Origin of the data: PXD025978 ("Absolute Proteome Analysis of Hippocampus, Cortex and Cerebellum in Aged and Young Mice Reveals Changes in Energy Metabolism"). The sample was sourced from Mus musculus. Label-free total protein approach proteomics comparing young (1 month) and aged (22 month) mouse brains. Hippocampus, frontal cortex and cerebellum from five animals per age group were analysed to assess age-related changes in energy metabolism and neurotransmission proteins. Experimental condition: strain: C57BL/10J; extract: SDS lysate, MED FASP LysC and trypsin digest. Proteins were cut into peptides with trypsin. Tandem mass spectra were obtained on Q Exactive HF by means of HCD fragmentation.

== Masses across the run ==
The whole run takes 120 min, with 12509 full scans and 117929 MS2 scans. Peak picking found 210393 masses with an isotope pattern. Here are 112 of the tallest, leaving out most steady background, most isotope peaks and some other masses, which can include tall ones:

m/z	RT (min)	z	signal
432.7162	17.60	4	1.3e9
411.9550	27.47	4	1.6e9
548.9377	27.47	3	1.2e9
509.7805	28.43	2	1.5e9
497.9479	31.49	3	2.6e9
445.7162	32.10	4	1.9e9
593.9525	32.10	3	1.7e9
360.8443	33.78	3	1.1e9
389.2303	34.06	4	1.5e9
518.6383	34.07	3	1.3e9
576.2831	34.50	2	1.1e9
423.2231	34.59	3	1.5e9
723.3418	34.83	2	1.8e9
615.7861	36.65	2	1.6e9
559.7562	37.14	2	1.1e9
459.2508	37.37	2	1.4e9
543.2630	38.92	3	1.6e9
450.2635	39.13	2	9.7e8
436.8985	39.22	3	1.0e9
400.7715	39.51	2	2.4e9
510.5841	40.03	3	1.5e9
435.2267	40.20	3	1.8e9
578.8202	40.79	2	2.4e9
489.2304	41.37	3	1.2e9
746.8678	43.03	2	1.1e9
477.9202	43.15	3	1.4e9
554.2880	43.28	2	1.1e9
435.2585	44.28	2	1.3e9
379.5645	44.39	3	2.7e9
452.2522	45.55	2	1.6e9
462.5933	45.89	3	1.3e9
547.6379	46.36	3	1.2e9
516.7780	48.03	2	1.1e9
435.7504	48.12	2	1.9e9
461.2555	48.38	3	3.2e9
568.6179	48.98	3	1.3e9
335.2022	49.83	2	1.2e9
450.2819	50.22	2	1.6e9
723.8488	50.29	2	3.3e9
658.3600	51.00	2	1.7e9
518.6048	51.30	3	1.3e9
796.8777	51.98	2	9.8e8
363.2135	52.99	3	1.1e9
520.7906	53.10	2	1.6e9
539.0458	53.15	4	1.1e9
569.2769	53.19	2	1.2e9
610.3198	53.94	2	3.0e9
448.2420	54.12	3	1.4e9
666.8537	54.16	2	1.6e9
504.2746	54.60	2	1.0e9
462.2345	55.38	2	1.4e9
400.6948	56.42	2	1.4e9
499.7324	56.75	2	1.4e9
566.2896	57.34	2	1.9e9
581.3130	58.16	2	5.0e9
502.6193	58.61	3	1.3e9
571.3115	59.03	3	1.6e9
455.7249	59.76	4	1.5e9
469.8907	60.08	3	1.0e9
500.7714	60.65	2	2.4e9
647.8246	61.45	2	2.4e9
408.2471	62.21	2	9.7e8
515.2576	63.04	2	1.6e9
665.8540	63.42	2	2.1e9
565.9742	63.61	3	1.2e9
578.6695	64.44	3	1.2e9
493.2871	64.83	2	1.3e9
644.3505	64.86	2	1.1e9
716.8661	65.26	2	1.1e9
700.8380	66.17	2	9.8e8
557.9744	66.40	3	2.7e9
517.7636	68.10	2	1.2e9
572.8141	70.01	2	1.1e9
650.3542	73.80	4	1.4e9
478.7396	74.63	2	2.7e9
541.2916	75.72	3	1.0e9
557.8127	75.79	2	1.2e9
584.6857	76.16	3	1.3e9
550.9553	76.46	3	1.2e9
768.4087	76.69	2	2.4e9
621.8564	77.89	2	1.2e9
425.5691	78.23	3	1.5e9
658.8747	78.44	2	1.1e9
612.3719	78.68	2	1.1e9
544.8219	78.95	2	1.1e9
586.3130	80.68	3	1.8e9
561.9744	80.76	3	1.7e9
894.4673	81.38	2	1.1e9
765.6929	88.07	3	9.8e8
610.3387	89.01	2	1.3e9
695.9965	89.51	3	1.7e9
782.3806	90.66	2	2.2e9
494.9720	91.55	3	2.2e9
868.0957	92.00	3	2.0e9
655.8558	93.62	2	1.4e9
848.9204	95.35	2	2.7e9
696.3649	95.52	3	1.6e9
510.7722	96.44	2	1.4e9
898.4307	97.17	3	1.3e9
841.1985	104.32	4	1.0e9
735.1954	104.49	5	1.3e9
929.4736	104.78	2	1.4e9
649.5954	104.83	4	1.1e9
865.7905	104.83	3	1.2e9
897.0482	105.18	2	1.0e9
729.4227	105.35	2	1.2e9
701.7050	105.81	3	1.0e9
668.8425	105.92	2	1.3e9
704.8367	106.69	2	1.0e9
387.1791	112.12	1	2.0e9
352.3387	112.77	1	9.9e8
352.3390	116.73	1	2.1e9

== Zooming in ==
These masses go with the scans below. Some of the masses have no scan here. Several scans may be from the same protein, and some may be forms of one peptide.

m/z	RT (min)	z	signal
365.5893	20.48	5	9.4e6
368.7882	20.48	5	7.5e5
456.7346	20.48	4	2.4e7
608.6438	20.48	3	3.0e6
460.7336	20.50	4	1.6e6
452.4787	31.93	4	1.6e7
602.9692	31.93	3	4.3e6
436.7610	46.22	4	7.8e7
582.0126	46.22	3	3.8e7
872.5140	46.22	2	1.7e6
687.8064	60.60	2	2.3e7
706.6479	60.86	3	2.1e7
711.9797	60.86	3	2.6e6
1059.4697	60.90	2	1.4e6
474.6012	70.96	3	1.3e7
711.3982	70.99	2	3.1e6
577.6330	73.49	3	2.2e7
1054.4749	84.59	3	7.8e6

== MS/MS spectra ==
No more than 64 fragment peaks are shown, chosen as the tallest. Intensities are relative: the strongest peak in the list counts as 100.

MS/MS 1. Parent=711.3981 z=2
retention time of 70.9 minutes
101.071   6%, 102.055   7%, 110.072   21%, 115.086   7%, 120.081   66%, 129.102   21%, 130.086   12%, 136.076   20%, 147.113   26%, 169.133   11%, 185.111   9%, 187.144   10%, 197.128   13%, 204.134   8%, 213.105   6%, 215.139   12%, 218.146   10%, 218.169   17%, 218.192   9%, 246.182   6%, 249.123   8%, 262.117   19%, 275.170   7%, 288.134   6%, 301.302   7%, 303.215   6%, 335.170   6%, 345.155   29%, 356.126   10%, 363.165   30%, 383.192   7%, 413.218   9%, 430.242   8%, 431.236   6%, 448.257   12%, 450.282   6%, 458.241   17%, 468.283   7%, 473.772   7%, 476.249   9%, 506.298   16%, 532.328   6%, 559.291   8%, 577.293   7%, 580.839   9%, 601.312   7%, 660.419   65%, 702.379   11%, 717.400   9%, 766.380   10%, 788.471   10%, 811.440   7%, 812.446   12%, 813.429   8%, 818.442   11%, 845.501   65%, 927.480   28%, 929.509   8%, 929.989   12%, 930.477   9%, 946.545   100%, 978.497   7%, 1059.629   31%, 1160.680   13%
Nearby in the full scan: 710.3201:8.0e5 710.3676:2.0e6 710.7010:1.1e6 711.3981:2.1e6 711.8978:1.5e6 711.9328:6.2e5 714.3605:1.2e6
Hits:
1. GGFTLTGQPIFRK, probability 99%
Peaks accounted for: 946.545 (y8), 120.081 (imm F), 660.419 (y5), 845.501 (y7), 1059.629 (y9), 363.165 (b4), 345.155 (b4-H2O), 147.113 (y1), 129.102 (y1-H2O), 262.117 (b3), 458.241 (b5-H2O), 1160.680 (y10), 197.128 (internal TL-H2O), 130.086 (y1-NH3), 215.139 (internal TL), 448.257 (a5), 187.144 (internal TL-CO), 788.471 (y6), 476.249 (b5), 580.839 (y10 2+), 929.509 (y8-NH3), 559.291 (b6-H2O), 249.123 (internal FT), 473.772 (y8 2+), 577.293 (b6), 303.215 (y2), 335.170 (a4), 101.071 (imm Q), 450.282 (y3)

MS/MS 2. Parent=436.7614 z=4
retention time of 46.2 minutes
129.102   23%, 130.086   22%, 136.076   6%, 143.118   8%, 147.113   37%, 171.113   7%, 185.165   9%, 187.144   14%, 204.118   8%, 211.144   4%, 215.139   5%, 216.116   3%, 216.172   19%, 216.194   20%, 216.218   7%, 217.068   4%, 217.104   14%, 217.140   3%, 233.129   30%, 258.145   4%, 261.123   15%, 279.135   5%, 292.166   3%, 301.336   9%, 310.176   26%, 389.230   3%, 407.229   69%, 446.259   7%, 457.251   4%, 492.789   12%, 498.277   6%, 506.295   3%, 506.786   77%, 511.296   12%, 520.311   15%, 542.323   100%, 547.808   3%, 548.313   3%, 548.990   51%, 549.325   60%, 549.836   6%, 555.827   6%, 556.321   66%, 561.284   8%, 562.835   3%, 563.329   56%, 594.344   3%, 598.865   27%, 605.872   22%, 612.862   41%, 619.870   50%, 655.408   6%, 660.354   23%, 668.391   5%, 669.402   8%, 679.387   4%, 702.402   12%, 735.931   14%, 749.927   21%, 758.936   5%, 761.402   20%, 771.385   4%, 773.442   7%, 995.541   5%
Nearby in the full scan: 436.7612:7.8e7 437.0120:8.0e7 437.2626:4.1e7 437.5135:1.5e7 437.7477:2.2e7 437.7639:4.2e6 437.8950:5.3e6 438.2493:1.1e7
Hits:
1. VLRTSGARGNVIIPYK, probability 99%
Peaks accounted for: 506.786 (b10 2+), 407.229 (y3), 556.321 (b11 2+), 549.325 (y15 3+ M+1), 548.990 (y15 3+), 612.862 (b12 2+), 147.113 (y1), 233.129 (internal PY-CO), 310.176 (y2), 129.102 (y1-H2O), 130.086 (y1-NH3), 520.311 (y4), 261.123 (internal PY), 511.296 (y14 3+), 185.165 (a2), 204.118 (y3 2+), 669.402 (b13 2+), 498.277 (b10-NH3 2+), 136.076 (imm Y), 995.541 (b10-NH3), 679.387 (y13-H2O 2+), 211.144 (internal IP), 548.313 (b11-NH3 2+ M+1), 547.808 (b11-NH3 2+), 292.166 (y2-H2O), 594.344 (y11 2+)
Probable second peptide in the scan: LTVDGLEK, 2+, precursor 437.75. Ions: 215.139 (b2), 446.259 (y4), 561.284 (y5), 660.354 (y6), 761.402 (y7)

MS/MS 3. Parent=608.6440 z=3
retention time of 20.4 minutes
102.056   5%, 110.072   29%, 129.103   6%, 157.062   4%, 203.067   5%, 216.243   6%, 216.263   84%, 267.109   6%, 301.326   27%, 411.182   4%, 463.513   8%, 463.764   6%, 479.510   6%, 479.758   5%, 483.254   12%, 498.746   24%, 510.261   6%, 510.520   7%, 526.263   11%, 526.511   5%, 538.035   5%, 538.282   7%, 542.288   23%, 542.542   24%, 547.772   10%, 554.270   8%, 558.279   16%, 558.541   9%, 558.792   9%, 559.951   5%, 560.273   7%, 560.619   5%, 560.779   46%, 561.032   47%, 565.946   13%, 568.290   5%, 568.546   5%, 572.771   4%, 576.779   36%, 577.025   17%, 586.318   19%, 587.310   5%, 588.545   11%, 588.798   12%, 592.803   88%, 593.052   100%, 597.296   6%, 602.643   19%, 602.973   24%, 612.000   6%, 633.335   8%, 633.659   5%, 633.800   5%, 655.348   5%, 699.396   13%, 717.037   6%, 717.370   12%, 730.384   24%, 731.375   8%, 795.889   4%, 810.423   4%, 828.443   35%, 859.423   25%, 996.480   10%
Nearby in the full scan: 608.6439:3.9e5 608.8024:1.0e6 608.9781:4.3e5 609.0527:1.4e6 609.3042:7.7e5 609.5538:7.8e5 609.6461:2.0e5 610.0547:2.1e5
Hits:
1. QRGMIIEHEGDRPASK, probability 90%
Peaks accounted for: 828.443 (b7), 110.072 (imm H), 859.423 (y8), 498.746 (y9 2+), 730.384 (y7), 602.973 (prec-NH3 3+), 586.318 (b5), 602.643 (prec-H2O 3+), 699.396 (b6), 483.254 (b8 2+), 996.480 (y9), 547.772 (b9 2+), 554.270 (y10-H2O 2+), 129.103 (y1-H2O), 655.348 (y6-H2O), 102.056 (imm E), 633.800 (b11 2+), 810.423 (b7-H2O), 795.889 (b14 2+)

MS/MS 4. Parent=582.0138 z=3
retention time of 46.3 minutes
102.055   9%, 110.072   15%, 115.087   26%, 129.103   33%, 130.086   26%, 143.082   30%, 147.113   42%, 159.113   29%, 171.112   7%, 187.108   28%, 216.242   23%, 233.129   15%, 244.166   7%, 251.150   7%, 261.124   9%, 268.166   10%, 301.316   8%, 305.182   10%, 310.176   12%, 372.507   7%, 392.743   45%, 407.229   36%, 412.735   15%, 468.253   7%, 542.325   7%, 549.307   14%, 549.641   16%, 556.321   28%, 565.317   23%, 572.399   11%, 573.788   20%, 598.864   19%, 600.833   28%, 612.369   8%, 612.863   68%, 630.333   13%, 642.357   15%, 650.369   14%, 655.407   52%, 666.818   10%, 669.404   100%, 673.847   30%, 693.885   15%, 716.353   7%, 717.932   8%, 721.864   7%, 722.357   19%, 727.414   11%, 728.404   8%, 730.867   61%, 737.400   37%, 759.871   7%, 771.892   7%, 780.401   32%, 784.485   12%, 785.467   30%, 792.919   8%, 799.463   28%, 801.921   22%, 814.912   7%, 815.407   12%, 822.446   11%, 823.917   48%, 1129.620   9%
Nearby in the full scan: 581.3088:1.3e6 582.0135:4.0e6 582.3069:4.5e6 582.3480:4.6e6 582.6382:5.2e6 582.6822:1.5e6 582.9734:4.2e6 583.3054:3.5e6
The same neutral mass as scan 2, in a different charge state and at about the same time. Recurring here: that scan's b11 2+, b12 2+, b13 2+, y1, y2 and y3.
Hits:
1. VLRTSGARGNVIIPYK, probability 90%
Peaks accounted for: 669.404 (b13 2+), 612.863 (b12 2+), 147.113 (y1), 407.229 (y3), 129.103 (y1-H2O), 556.321 (b11 2+), 799.463 (b15 2+), 130.086 (y1-NH3), 310.176 (y2), 717.932 (b14 2+)

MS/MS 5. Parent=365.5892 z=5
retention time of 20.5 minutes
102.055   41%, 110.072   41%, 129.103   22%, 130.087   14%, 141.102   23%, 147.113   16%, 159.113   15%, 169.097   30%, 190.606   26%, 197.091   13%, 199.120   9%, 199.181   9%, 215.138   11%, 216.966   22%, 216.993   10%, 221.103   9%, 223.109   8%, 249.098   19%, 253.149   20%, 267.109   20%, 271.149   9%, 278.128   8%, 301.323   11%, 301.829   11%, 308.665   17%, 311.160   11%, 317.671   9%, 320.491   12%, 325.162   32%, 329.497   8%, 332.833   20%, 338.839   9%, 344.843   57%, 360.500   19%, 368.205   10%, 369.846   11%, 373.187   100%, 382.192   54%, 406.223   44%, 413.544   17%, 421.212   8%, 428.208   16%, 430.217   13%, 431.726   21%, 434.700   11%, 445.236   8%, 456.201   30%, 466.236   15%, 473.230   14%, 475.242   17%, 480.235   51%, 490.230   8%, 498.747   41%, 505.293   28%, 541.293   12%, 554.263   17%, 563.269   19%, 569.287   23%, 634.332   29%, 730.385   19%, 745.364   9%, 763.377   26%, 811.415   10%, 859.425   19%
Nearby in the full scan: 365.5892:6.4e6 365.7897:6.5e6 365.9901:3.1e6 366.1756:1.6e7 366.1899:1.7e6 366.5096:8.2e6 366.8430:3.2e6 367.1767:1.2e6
The same neutral mass as scan 3, at another charge and at about the same time. The peaks in common include that scan's y7, y8 and y9 2+.
Hits:
1. QRGMIIEHEGDRPASK, probability 90%
Peaks accounted for: 102.055 (imm E), 498.747 (y9 2+), 110.072 (imm H), 325.162 (b3-NH3), 456.201 (b4-NH3), 569.287 (b5-NH3), 129.103 (y1-H2O), 332.833 (y9 3+), 859.425 (y8), 730.385 (y7), 563.269 (y10 2+), 413.544 (y11 3+), 554.263 (y10-H2O 2+), 147.113 (y1), 473.230 (b4), 130.087 (y1-NH3), 430.217 (y8 2+), 811.415 (b7-NH3), 445.236 (a4), 490.230 (y9-NH3 2+), 421.212 (y8-H2O 2+)
Probable second peptide in the scan: M[Oxidation]SVEEVCRK, 3+, precursor 366.18. Ions: 406.223 (y3), 505.293 (y4), 634.332 (y5), 763.377 (y6)

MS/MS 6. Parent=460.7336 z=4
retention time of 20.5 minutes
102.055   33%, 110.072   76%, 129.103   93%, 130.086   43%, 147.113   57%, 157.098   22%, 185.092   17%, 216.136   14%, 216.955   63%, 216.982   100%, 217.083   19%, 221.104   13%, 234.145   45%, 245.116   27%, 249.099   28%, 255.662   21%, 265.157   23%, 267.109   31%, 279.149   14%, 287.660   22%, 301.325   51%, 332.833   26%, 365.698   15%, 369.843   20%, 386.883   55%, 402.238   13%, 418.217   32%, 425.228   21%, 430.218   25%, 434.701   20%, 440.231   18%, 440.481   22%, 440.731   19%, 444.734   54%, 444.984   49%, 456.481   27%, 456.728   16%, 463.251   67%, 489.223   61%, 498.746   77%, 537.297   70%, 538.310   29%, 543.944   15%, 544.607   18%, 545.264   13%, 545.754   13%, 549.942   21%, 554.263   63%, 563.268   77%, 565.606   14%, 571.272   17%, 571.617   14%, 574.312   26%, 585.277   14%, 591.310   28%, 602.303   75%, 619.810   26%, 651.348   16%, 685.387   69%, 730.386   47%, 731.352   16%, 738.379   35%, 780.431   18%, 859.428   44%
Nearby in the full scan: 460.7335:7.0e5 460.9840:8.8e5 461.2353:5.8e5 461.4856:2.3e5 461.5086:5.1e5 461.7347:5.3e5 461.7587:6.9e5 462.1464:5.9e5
Compared with scan 3, the neutral mass is about 16.00 Da heavier. Recurring here: scan 3's y7, y8 and y9 2+. Shifted by that mass: that scan's b5 to 602.303.
Hits:
1. QRGM[Oxidation]IIEHEGDRPASK, probability 99%
Peaks accounted for: 129.103 (y1-H2O), 563.268 (y10 2+), 498.746 (y9 2+), 110.072 (imm H), 602.303 (b5), 554.263 (y10-H2O 2+), 489.223 (b4), 147.113 (y1), 444.734 (prec-CH4SO 4+), 444.984 (prec-CH4SO 4+ M+1), 730.386 (y7), 234.145 (y2), 859.428 (y8), 130.086 (y1-NH3), 102.055 (imm E), 538.310 (b5-CH4SO), 456.481 (prec-NH3 4+), 245.116 (b4 2+), 619.810 (y11 2+), 574.312 (a5), 332.833 (y9 3+), 430.218 (y8 2+), 425.228 (b4-CH4SO), 780.431 (b7-CH4SO), 456.728 (prec-NH3 4+ M+1), 365.698 (y7 2+), 585.277 (b5-NH3), 216.136 (y2-H2O), 402.238 (y4)

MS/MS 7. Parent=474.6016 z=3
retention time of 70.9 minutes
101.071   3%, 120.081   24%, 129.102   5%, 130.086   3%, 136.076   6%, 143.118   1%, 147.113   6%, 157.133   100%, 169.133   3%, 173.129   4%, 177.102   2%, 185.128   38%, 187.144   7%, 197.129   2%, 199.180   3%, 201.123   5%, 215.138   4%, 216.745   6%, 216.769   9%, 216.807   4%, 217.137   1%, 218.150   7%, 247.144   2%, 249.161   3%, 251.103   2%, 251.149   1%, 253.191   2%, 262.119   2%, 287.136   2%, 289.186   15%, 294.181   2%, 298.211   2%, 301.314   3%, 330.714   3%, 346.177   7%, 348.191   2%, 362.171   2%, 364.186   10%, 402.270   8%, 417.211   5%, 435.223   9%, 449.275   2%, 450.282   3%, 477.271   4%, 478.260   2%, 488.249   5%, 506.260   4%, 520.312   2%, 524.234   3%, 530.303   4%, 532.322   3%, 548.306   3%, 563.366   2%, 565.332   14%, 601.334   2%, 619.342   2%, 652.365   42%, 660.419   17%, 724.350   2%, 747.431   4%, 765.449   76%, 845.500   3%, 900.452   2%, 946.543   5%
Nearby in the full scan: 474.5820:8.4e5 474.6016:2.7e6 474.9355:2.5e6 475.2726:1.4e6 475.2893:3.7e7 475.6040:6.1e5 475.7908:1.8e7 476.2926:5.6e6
The same neutral mass as scan 1, at another charge and at about the same time. Recurring here: scan 1's b3, y1, y3, y5, y7 and y8.
Hits:
1. GGFTLTGQPIFRK, probability 90%
Peaks accounted for: 120.081 (imm F), 660.419 (y5), 147.113 (y1), 129.102 (y1-H2O), 946.543 (y8), 130.086 (y1-NH3), 845.500 (y7), 330.714 (y5 2+), 101.071 (imm Q), 450.282 (y3), 262.119 (b3), 563.366 (y4)
Probable second peptide in the scan: AILSYLAAK, 2+, precursor 475.29. Ions: 185.128 (b2), 218.150 (y2), 289.186 (y3), 298.211 (b3), 402.270 (y4), 548.306 (b5), 565.332 (y5), 652.365 (y6), 765.449 (y7)

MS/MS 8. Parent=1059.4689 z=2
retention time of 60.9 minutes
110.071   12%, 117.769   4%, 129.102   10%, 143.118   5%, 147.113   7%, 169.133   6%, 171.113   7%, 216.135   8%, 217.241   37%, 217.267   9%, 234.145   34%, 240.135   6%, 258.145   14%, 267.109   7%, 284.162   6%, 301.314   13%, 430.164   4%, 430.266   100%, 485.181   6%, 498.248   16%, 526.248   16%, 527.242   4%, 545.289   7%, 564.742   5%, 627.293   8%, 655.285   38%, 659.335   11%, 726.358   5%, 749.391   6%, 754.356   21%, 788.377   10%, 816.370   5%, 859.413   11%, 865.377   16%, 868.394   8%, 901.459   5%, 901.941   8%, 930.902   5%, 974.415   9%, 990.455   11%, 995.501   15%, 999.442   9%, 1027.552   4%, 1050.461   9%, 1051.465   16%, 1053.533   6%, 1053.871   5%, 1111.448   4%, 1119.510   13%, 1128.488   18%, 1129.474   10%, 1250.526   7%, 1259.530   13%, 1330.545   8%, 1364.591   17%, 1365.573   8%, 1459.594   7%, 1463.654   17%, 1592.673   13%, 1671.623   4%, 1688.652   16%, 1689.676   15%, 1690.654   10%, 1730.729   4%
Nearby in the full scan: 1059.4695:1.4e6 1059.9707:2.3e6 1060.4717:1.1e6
Hits:
1. AVSMHEVNMEMAENDPVSK, probability 99%
Peaks accounted for: 430.266 (y4), 655.285 (b6), 234.145 (y2), 754.356 (b7), 1128.488 (b10), 1364.591 (y12), 1463.654 (y13), 498.248 (a5), 1688.652 (b15), 526.248 (b5), 865.377 (y15 2+), 258.145 (b3), 1259.530 (b11), 1592.673 (y14), 1119.510 (y10), 110.071 (imm H), 659.335 (y6), 859.413 (y8), 990.455 (y9), 788.377 (y7), 129.102 (y1-H2O), 974.415 (y17 2+), 999.442 (b9), 1050.461 (prec-H2O 2+), 868.394 (b8), 216.135 (y2-H2O), 627.293 (a6), 1330.545 (b12), 545.289 (y5), 171.113 (b2), 1250.526 (y11), 1459.594 (b13), 267.109 (internal HE), 147.113 (y1), 240.135 (b3-H2O), 485.181 (internal SMHE), 284.162 (internal PVS), 930.902 (y16 2+), 564.742 (b10 2+), 726.358 (a7), 143.118 (a2), 1671.623 (b15-NH3), 1111.448 (b10-NH3)

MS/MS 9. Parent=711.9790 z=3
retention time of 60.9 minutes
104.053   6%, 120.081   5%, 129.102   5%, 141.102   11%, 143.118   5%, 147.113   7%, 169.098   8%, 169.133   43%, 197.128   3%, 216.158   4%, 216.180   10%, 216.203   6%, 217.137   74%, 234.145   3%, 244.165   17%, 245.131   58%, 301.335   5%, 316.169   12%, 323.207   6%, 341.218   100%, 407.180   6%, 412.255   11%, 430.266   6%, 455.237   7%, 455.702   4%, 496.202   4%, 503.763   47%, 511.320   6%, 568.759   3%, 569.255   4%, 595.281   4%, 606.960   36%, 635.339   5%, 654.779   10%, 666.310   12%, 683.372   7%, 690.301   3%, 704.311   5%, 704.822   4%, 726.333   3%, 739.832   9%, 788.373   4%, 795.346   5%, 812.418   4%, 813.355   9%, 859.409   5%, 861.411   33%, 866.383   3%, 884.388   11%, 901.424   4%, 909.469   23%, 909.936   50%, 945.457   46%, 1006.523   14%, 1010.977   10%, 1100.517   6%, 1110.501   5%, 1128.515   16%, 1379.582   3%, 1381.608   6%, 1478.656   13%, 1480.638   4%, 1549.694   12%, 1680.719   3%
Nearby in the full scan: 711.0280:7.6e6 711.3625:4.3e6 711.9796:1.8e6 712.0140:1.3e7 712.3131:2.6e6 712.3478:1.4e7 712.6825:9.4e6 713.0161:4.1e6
Against scan 8, the neutral mass is about 15.99 Da heavier. The peaks in common include that scan's y1, y2, y4, y7 and y8. Shifted by that mass: that scan's b8 to 884.388.
Hits:
1. AVSM[Oxidation]HEVNMEMAENDPVSK, probability 80%
2. AVSMHEVNM[Oxidation]EMAENDPVSK, probability 5%
Fragments explained for the first candidate: 412.255 (y4-H2O), 884.388 (b8), 147.113 (y1), 104.053 (imm M), 430.266 (y4), 143.118 (a2), 129.102 (y1-H2O), 859.409 (y8), 788.373 (y7), 234.145 (y2), 866.383 (b8-H2O)
Probable second peptide in the scan: IMAPPERDMSPPEGDVAPPK, 3+, precursor 712.01. Ions: 244.165 (y2), 245.131 (b2), 316.169 (b3), 341.218 (y3), 511.320 (y5), 683.372 (y7), 812.418 (y8), 909.469 (y9), 1006.523 (y10), 1128.515 (b10)

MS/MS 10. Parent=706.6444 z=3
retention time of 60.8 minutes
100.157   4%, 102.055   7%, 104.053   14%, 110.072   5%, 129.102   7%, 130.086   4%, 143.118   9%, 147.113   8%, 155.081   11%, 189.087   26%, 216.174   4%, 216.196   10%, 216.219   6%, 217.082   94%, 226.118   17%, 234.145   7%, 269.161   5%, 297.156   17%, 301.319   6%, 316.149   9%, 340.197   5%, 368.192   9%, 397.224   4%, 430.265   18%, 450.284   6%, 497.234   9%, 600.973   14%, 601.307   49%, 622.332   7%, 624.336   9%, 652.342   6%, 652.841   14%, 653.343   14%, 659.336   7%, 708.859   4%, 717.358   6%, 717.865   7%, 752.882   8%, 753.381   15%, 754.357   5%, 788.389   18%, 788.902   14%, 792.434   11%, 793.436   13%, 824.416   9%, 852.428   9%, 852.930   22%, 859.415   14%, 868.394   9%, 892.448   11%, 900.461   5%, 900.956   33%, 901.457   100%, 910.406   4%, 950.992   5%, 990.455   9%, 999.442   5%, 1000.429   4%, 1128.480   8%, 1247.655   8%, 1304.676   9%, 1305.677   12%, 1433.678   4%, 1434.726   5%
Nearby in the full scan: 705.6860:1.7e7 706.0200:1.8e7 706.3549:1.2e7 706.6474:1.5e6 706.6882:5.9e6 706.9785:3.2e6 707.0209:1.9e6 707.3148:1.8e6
The same neutral mass as scan 8, in a different charge state and at about the same time. Shared peaks include that scan's b9, b10, y1, y2, y4, y6, y8 and y9.
Hits:
1. AVSMHEVNMEMAENDPVSK, probability 90%
Peaks accounted for: 430.265 (y4), 859.415 (y8), 104.053 (imm M), 990.455 (y9), 868.394 (b8), 143.118 (a2), 1128.480 (b10), 147.113 (y1), 234.145 (y2), 102.055 (imm E), 659.336 (y6), 129.102 (y1-H2O), 999.442 (b9), 754.357 (b7), 110.072 (imm H), 130.086 (y1-NH3)

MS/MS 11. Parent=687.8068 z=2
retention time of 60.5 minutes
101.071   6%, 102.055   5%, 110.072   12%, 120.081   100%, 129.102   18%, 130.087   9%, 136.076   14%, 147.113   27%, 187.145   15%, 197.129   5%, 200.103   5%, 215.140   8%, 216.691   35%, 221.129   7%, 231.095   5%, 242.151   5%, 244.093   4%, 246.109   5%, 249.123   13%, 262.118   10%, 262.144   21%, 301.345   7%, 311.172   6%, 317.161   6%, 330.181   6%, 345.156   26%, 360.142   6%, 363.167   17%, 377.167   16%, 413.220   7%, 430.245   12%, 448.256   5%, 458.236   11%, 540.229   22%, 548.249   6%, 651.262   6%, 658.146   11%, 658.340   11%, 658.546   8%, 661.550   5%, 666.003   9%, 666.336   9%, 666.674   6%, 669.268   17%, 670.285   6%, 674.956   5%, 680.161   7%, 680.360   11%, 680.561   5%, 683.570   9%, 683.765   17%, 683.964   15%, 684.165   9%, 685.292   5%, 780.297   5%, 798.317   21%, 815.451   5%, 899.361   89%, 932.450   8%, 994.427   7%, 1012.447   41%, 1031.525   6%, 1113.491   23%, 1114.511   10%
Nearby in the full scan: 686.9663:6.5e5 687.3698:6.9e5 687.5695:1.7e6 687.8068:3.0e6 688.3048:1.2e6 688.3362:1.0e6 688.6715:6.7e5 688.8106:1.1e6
Hits:
1. GGFTLTEEYDDK, probability 99%
Peaks accounted for: 120.081 (imm F), 899.361 (y7), 1012.447 (y8), 147.113 (y1), 345.156 (b4-H2O), 540.229 (y4), 262.144 (y2), 798.317 (y6), 129.102 (y1-H2O), 669.268 (y5), 363.167 (b4), 377.167 (y3), 187.145 (internal TL-CO), 136.076 (imm Y), 249.123 (internal FT), 458.236 (b5-H2O), 262.118 (b3), 130.087 (y1-NH3), 215.140 (internal TL), 221.129 (internal FT-CO), 994.427 (y8-H2O), 360.142 (y3-NH3), 548.249 (y9-H2O 2+), 651.262 (y5-H2O), 102.055 (imm E), 197.129 (internal TL-H2O), 780.297 (y6-H2O)

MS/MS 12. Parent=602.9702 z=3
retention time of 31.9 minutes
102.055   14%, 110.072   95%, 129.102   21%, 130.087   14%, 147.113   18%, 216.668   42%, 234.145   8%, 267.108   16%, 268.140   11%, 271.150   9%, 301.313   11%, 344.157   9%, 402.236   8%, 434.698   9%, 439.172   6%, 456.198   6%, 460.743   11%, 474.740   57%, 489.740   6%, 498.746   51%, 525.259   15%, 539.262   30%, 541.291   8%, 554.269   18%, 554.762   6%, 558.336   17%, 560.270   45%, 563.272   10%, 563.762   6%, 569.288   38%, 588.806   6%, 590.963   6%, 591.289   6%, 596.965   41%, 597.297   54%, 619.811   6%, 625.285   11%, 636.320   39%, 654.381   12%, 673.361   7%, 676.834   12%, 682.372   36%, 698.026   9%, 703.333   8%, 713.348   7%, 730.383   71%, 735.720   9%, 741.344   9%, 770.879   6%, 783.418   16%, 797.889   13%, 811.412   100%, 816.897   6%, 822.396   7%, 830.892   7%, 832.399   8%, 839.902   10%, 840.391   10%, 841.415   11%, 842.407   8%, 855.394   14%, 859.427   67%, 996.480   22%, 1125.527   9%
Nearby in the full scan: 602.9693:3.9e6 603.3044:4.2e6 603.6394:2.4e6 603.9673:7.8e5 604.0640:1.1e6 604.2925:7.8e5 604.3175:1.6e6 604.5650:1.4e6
Against scan 5, this peptide measures about 17.02 Da lighter. Shared peaks include scan 5's y1, y7, y8, y9 2+ and y10 2+. Shifted by that mass: scan 5's b4 to 456.198.
Hits:
1. [Gln->pyro-Glu]-QRGMIIEHEGDRPASK, probability 99%
Peaks accounted for: 811.412 (b7), 110.072 (imm H), 730.383 (y7), 859.427 (y8), 474.740 (b8 2+), 597.297 (prec-NH3 3+), 498.746 (y9 2+), 596.965 (prec-H2O 3+), 569.288 (b5), 682.372 (b6), 539.262 (b9 2+), 996.480 (y9), 129.102 (y1-H2O), 147.113 (y1), 554.269 (y10-H2O 2+), 558.336 (y5), 783.418 (a7), 267.108 (internal EH), 130.087 (y1-NH3), 102.055 (imm E), 268.140 (b2), 625.285 (b11 2+), 841.415 (y8-H2O), 563.272 (y10 2+), 1125.527 (y10), 402.236 (y4), 703.333 (b12 2+), 842.407 (y8-NH3), 541.291 (a5), 234.145 (y2), 830.892 (b15 2+), 673.361 (y6), 713.348 (y7-NH3), 619.811 (y11 2+), 439.172 (b4-NH3), 489.740 (y9-H2O 2+), 456.198 (b4), 554.762 (y10-NH3 2+)

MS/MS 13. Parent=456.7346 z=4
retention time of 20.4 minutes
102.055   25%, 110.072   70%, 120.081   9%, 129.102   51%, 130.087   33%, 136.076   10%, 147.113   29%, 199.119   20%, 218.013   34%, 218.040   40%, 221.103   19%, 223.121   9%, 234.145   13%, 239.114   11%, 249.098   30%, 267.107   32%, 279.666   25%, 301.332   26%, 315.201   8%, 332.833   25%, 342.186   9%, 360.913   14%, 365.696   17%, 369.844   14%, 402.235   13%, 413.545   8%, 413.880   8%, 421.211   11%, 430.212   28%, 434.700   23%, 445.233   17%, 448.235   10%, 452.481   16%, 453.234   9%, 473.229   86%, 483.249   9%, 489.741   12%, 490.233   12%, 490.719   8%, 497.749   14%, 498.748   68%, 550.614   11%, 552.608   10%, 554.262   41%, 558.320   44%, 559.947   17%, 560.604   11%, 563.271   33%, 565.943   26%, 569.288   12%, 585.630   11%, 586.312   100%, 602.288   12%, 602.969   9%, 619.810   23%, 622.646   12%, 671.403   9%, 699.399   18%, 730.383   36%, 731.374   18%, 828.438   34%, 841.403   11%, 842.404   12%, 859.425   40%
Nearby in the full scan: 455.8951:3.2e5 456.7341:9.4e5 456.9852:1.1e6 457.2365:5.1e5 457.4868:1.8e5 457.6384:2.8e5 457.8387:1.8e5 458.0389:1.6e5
Same neutral mass as scan 5, in a different charge state and at about the same time. The peaks in common include that scan's y1, y7, y8, y8 2+, y9 2+, y9 3+, y10 2+ and y11 3+.
Hits:
1. QRGMIIEHEGDRPASK, probability 99%
Peaks accounted for: 586.312 (b5), 473.229 (b4), 110.072 (imm H), 498.748 (y9 2+), 129.102 (y1-H2O), 558.320 (a5), 554.262 (y10-H2O 2+), 859.425 (y8), 730.383 (y7), 828.438 (b7), 563.271 (y10 2+), 130.087 (y1-NH3), 267.107 (internal EH), 249.098 (internal EH-H2O), 147.113 (y1), 430.212 (y8 2+), 102.055 (imm E), 332.833 (y9 3+), 619.810 (y11 2+), 699.399 (b6), 445.233 (a4), 559.947 (b15 3+), 365.696 (y7 2+), 452.481 (prec-NH3 4+), 402.235 (y4), 234.145 (y2), 569.288 (b5-NH3), 842.404 (y8-NH3), 490.233 (y9-NH3 2+), 489.741 (y9-H2O 2+), 421.211 (y8-H2O 2+), 239.114 (internal EH-CO), 671.403 (a6), 483.249 (b8 2+), 342.186 (b3), 413.880 (y11 3+ M+1), 413.545 (y11 3+)

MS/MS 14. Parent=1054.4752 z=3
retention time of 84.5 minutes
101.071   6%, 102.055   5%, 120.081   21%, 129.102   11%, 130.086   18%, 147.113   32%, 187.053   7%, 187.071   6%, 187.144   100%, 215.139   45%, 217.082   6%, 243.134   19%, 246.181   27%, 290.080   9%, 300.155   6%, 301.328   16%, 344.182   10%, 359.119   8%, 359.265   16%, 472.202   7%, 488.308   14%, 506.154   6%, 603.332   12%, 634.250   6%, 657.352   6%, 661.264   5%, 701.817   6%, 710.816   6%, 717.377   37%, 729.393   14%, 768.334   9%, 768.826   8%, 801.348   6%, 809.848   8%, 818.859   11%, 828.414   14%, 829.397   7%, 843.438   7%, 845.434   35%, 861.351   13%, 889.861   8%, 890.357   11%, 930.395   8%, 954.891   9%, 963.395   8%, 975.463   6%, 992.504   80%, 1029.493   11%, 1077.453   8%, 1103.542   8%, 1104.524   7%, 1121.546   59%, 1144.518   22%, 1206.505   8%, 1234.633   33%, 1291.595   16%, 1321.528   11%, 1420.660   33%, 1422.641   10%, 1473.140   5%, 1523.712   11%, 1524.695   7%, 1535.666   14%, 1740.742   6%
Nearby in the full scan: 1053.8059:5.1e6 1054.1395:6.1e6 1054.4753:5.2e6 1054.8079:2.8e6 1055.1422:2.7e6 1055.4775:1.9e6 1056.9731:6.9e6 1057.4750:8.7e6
Hits:
1. TIEGTARGGGEDFEDTCGELEFQNDEIVK with an M+2 precursor, probability 99%
Peaks accounted for: 187.144 (a2), 992.504 (y8), 1121.546 (y9), 215.139 (b2), 717.377 (y6), 845.434 (y7), 1234.633 (y10), 147.113 (y1), 246.181 (y2), 1144.518 (b12), 120.081 (imm F), 243.134 (internal IE), 130.086 (y1-NH3), 1291.595 (b13), 359.265 (y3), 1535.666 (b15), 828.414 (y7-NH3), 729.393 (b7), 488.308 (y4), 861.351 (b17-H2O 2+), 603.332 (y5), 1029.493 (b11), 818.859 (b16 2+), 890.357 (b18-NH3 2+), 129.102 (y1-H2O), 1523.712 (y13), 344.182 (b3), 768.334 (b15 2+), 290.080 (internal CGE), 954.891 (b19-NH3 2+), 963.395 (b19 2+), 889.861 (b18-H2O 2+), 1103.542 (y9-H2O), 359.119 (internal NDE), 809.848 (b16-H2O 2+), 472.202 (internal NDEI), 843.438 (b9), 1104.524 (y9-NH3), 187.071 (internal EG), 217.082 (internal DT), 101.071 (imm Q), 300.155 (internal IEG), 710.816 (b14 2+), 701.817 (b14-H2O 2+), 1473.140 (y27 2+), 102.055 (imm E)

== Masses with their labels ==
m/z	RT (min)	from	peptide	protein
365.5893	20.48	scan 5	QRGMIIEHEGDRPASK	Slc8a1
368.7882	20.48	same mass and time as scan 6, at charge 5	QRGM[Oxidation]IIEHEGDRPASK	Slc8a1
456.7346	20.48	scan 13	QRGMIIEHEGDRPASK	Slc8a1
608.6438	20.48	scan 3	QRGMIIEHEGDRPASK	Slc8a1
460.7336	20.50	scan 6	QRGM[Oxidation]IIEHEGDRPASK	Slc8a1
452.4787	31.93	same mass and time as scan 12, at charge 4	[Gln->pyro-Glu]-QRGMIIEHEGDRPASK	Slc8a1
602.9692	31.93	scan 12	[Gln->pyro-Glu]-QRGMIIEHEGDRPASK	Slc8a1
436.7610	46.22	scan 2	VLRTSGARGNVIIPYK	Slc8a1
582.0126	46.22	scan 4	VLRTSGARGNVIIPYK	Slc8a1
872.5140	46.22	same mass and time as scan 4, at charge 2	VLRTSGARGNVIIPYK	Slc8a1
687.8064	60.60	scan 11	GGFTLTEEYDDK	a variant or close relative of Slc8a1
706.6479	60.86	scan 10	AVSMHEVNMEMAENDPVSK	Slc8a1
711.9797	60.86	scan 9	AVSM[Oxidation]HEVNMEMAENDPVSK (site uncertain)	Slc8a1
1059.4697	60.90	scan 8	AVSMHEVNMEMAENDPVSK	Slc8a1
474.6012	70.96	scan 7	GGFTLTGQPIFRK	a variant or close relative of Slc8a1
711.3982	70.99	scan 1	GGFTLTGQPIFRK	a variant or close relative of Slc8a1
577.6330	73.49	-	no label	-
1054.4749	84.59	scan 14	TIEGTARGGGEDFEDTCGELEFQNDEIVK with an M+2 precursor	a variant or close relative of Slc8a1

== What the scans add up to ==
- Scans 1, 2, 3, 4, 5, 6, 7, 8, 9, 10, 11, 12, 13 and 14: 6 peptides of Sodium/calcium exchanger 1 (Slc8a1, P70414) or of its close relatives.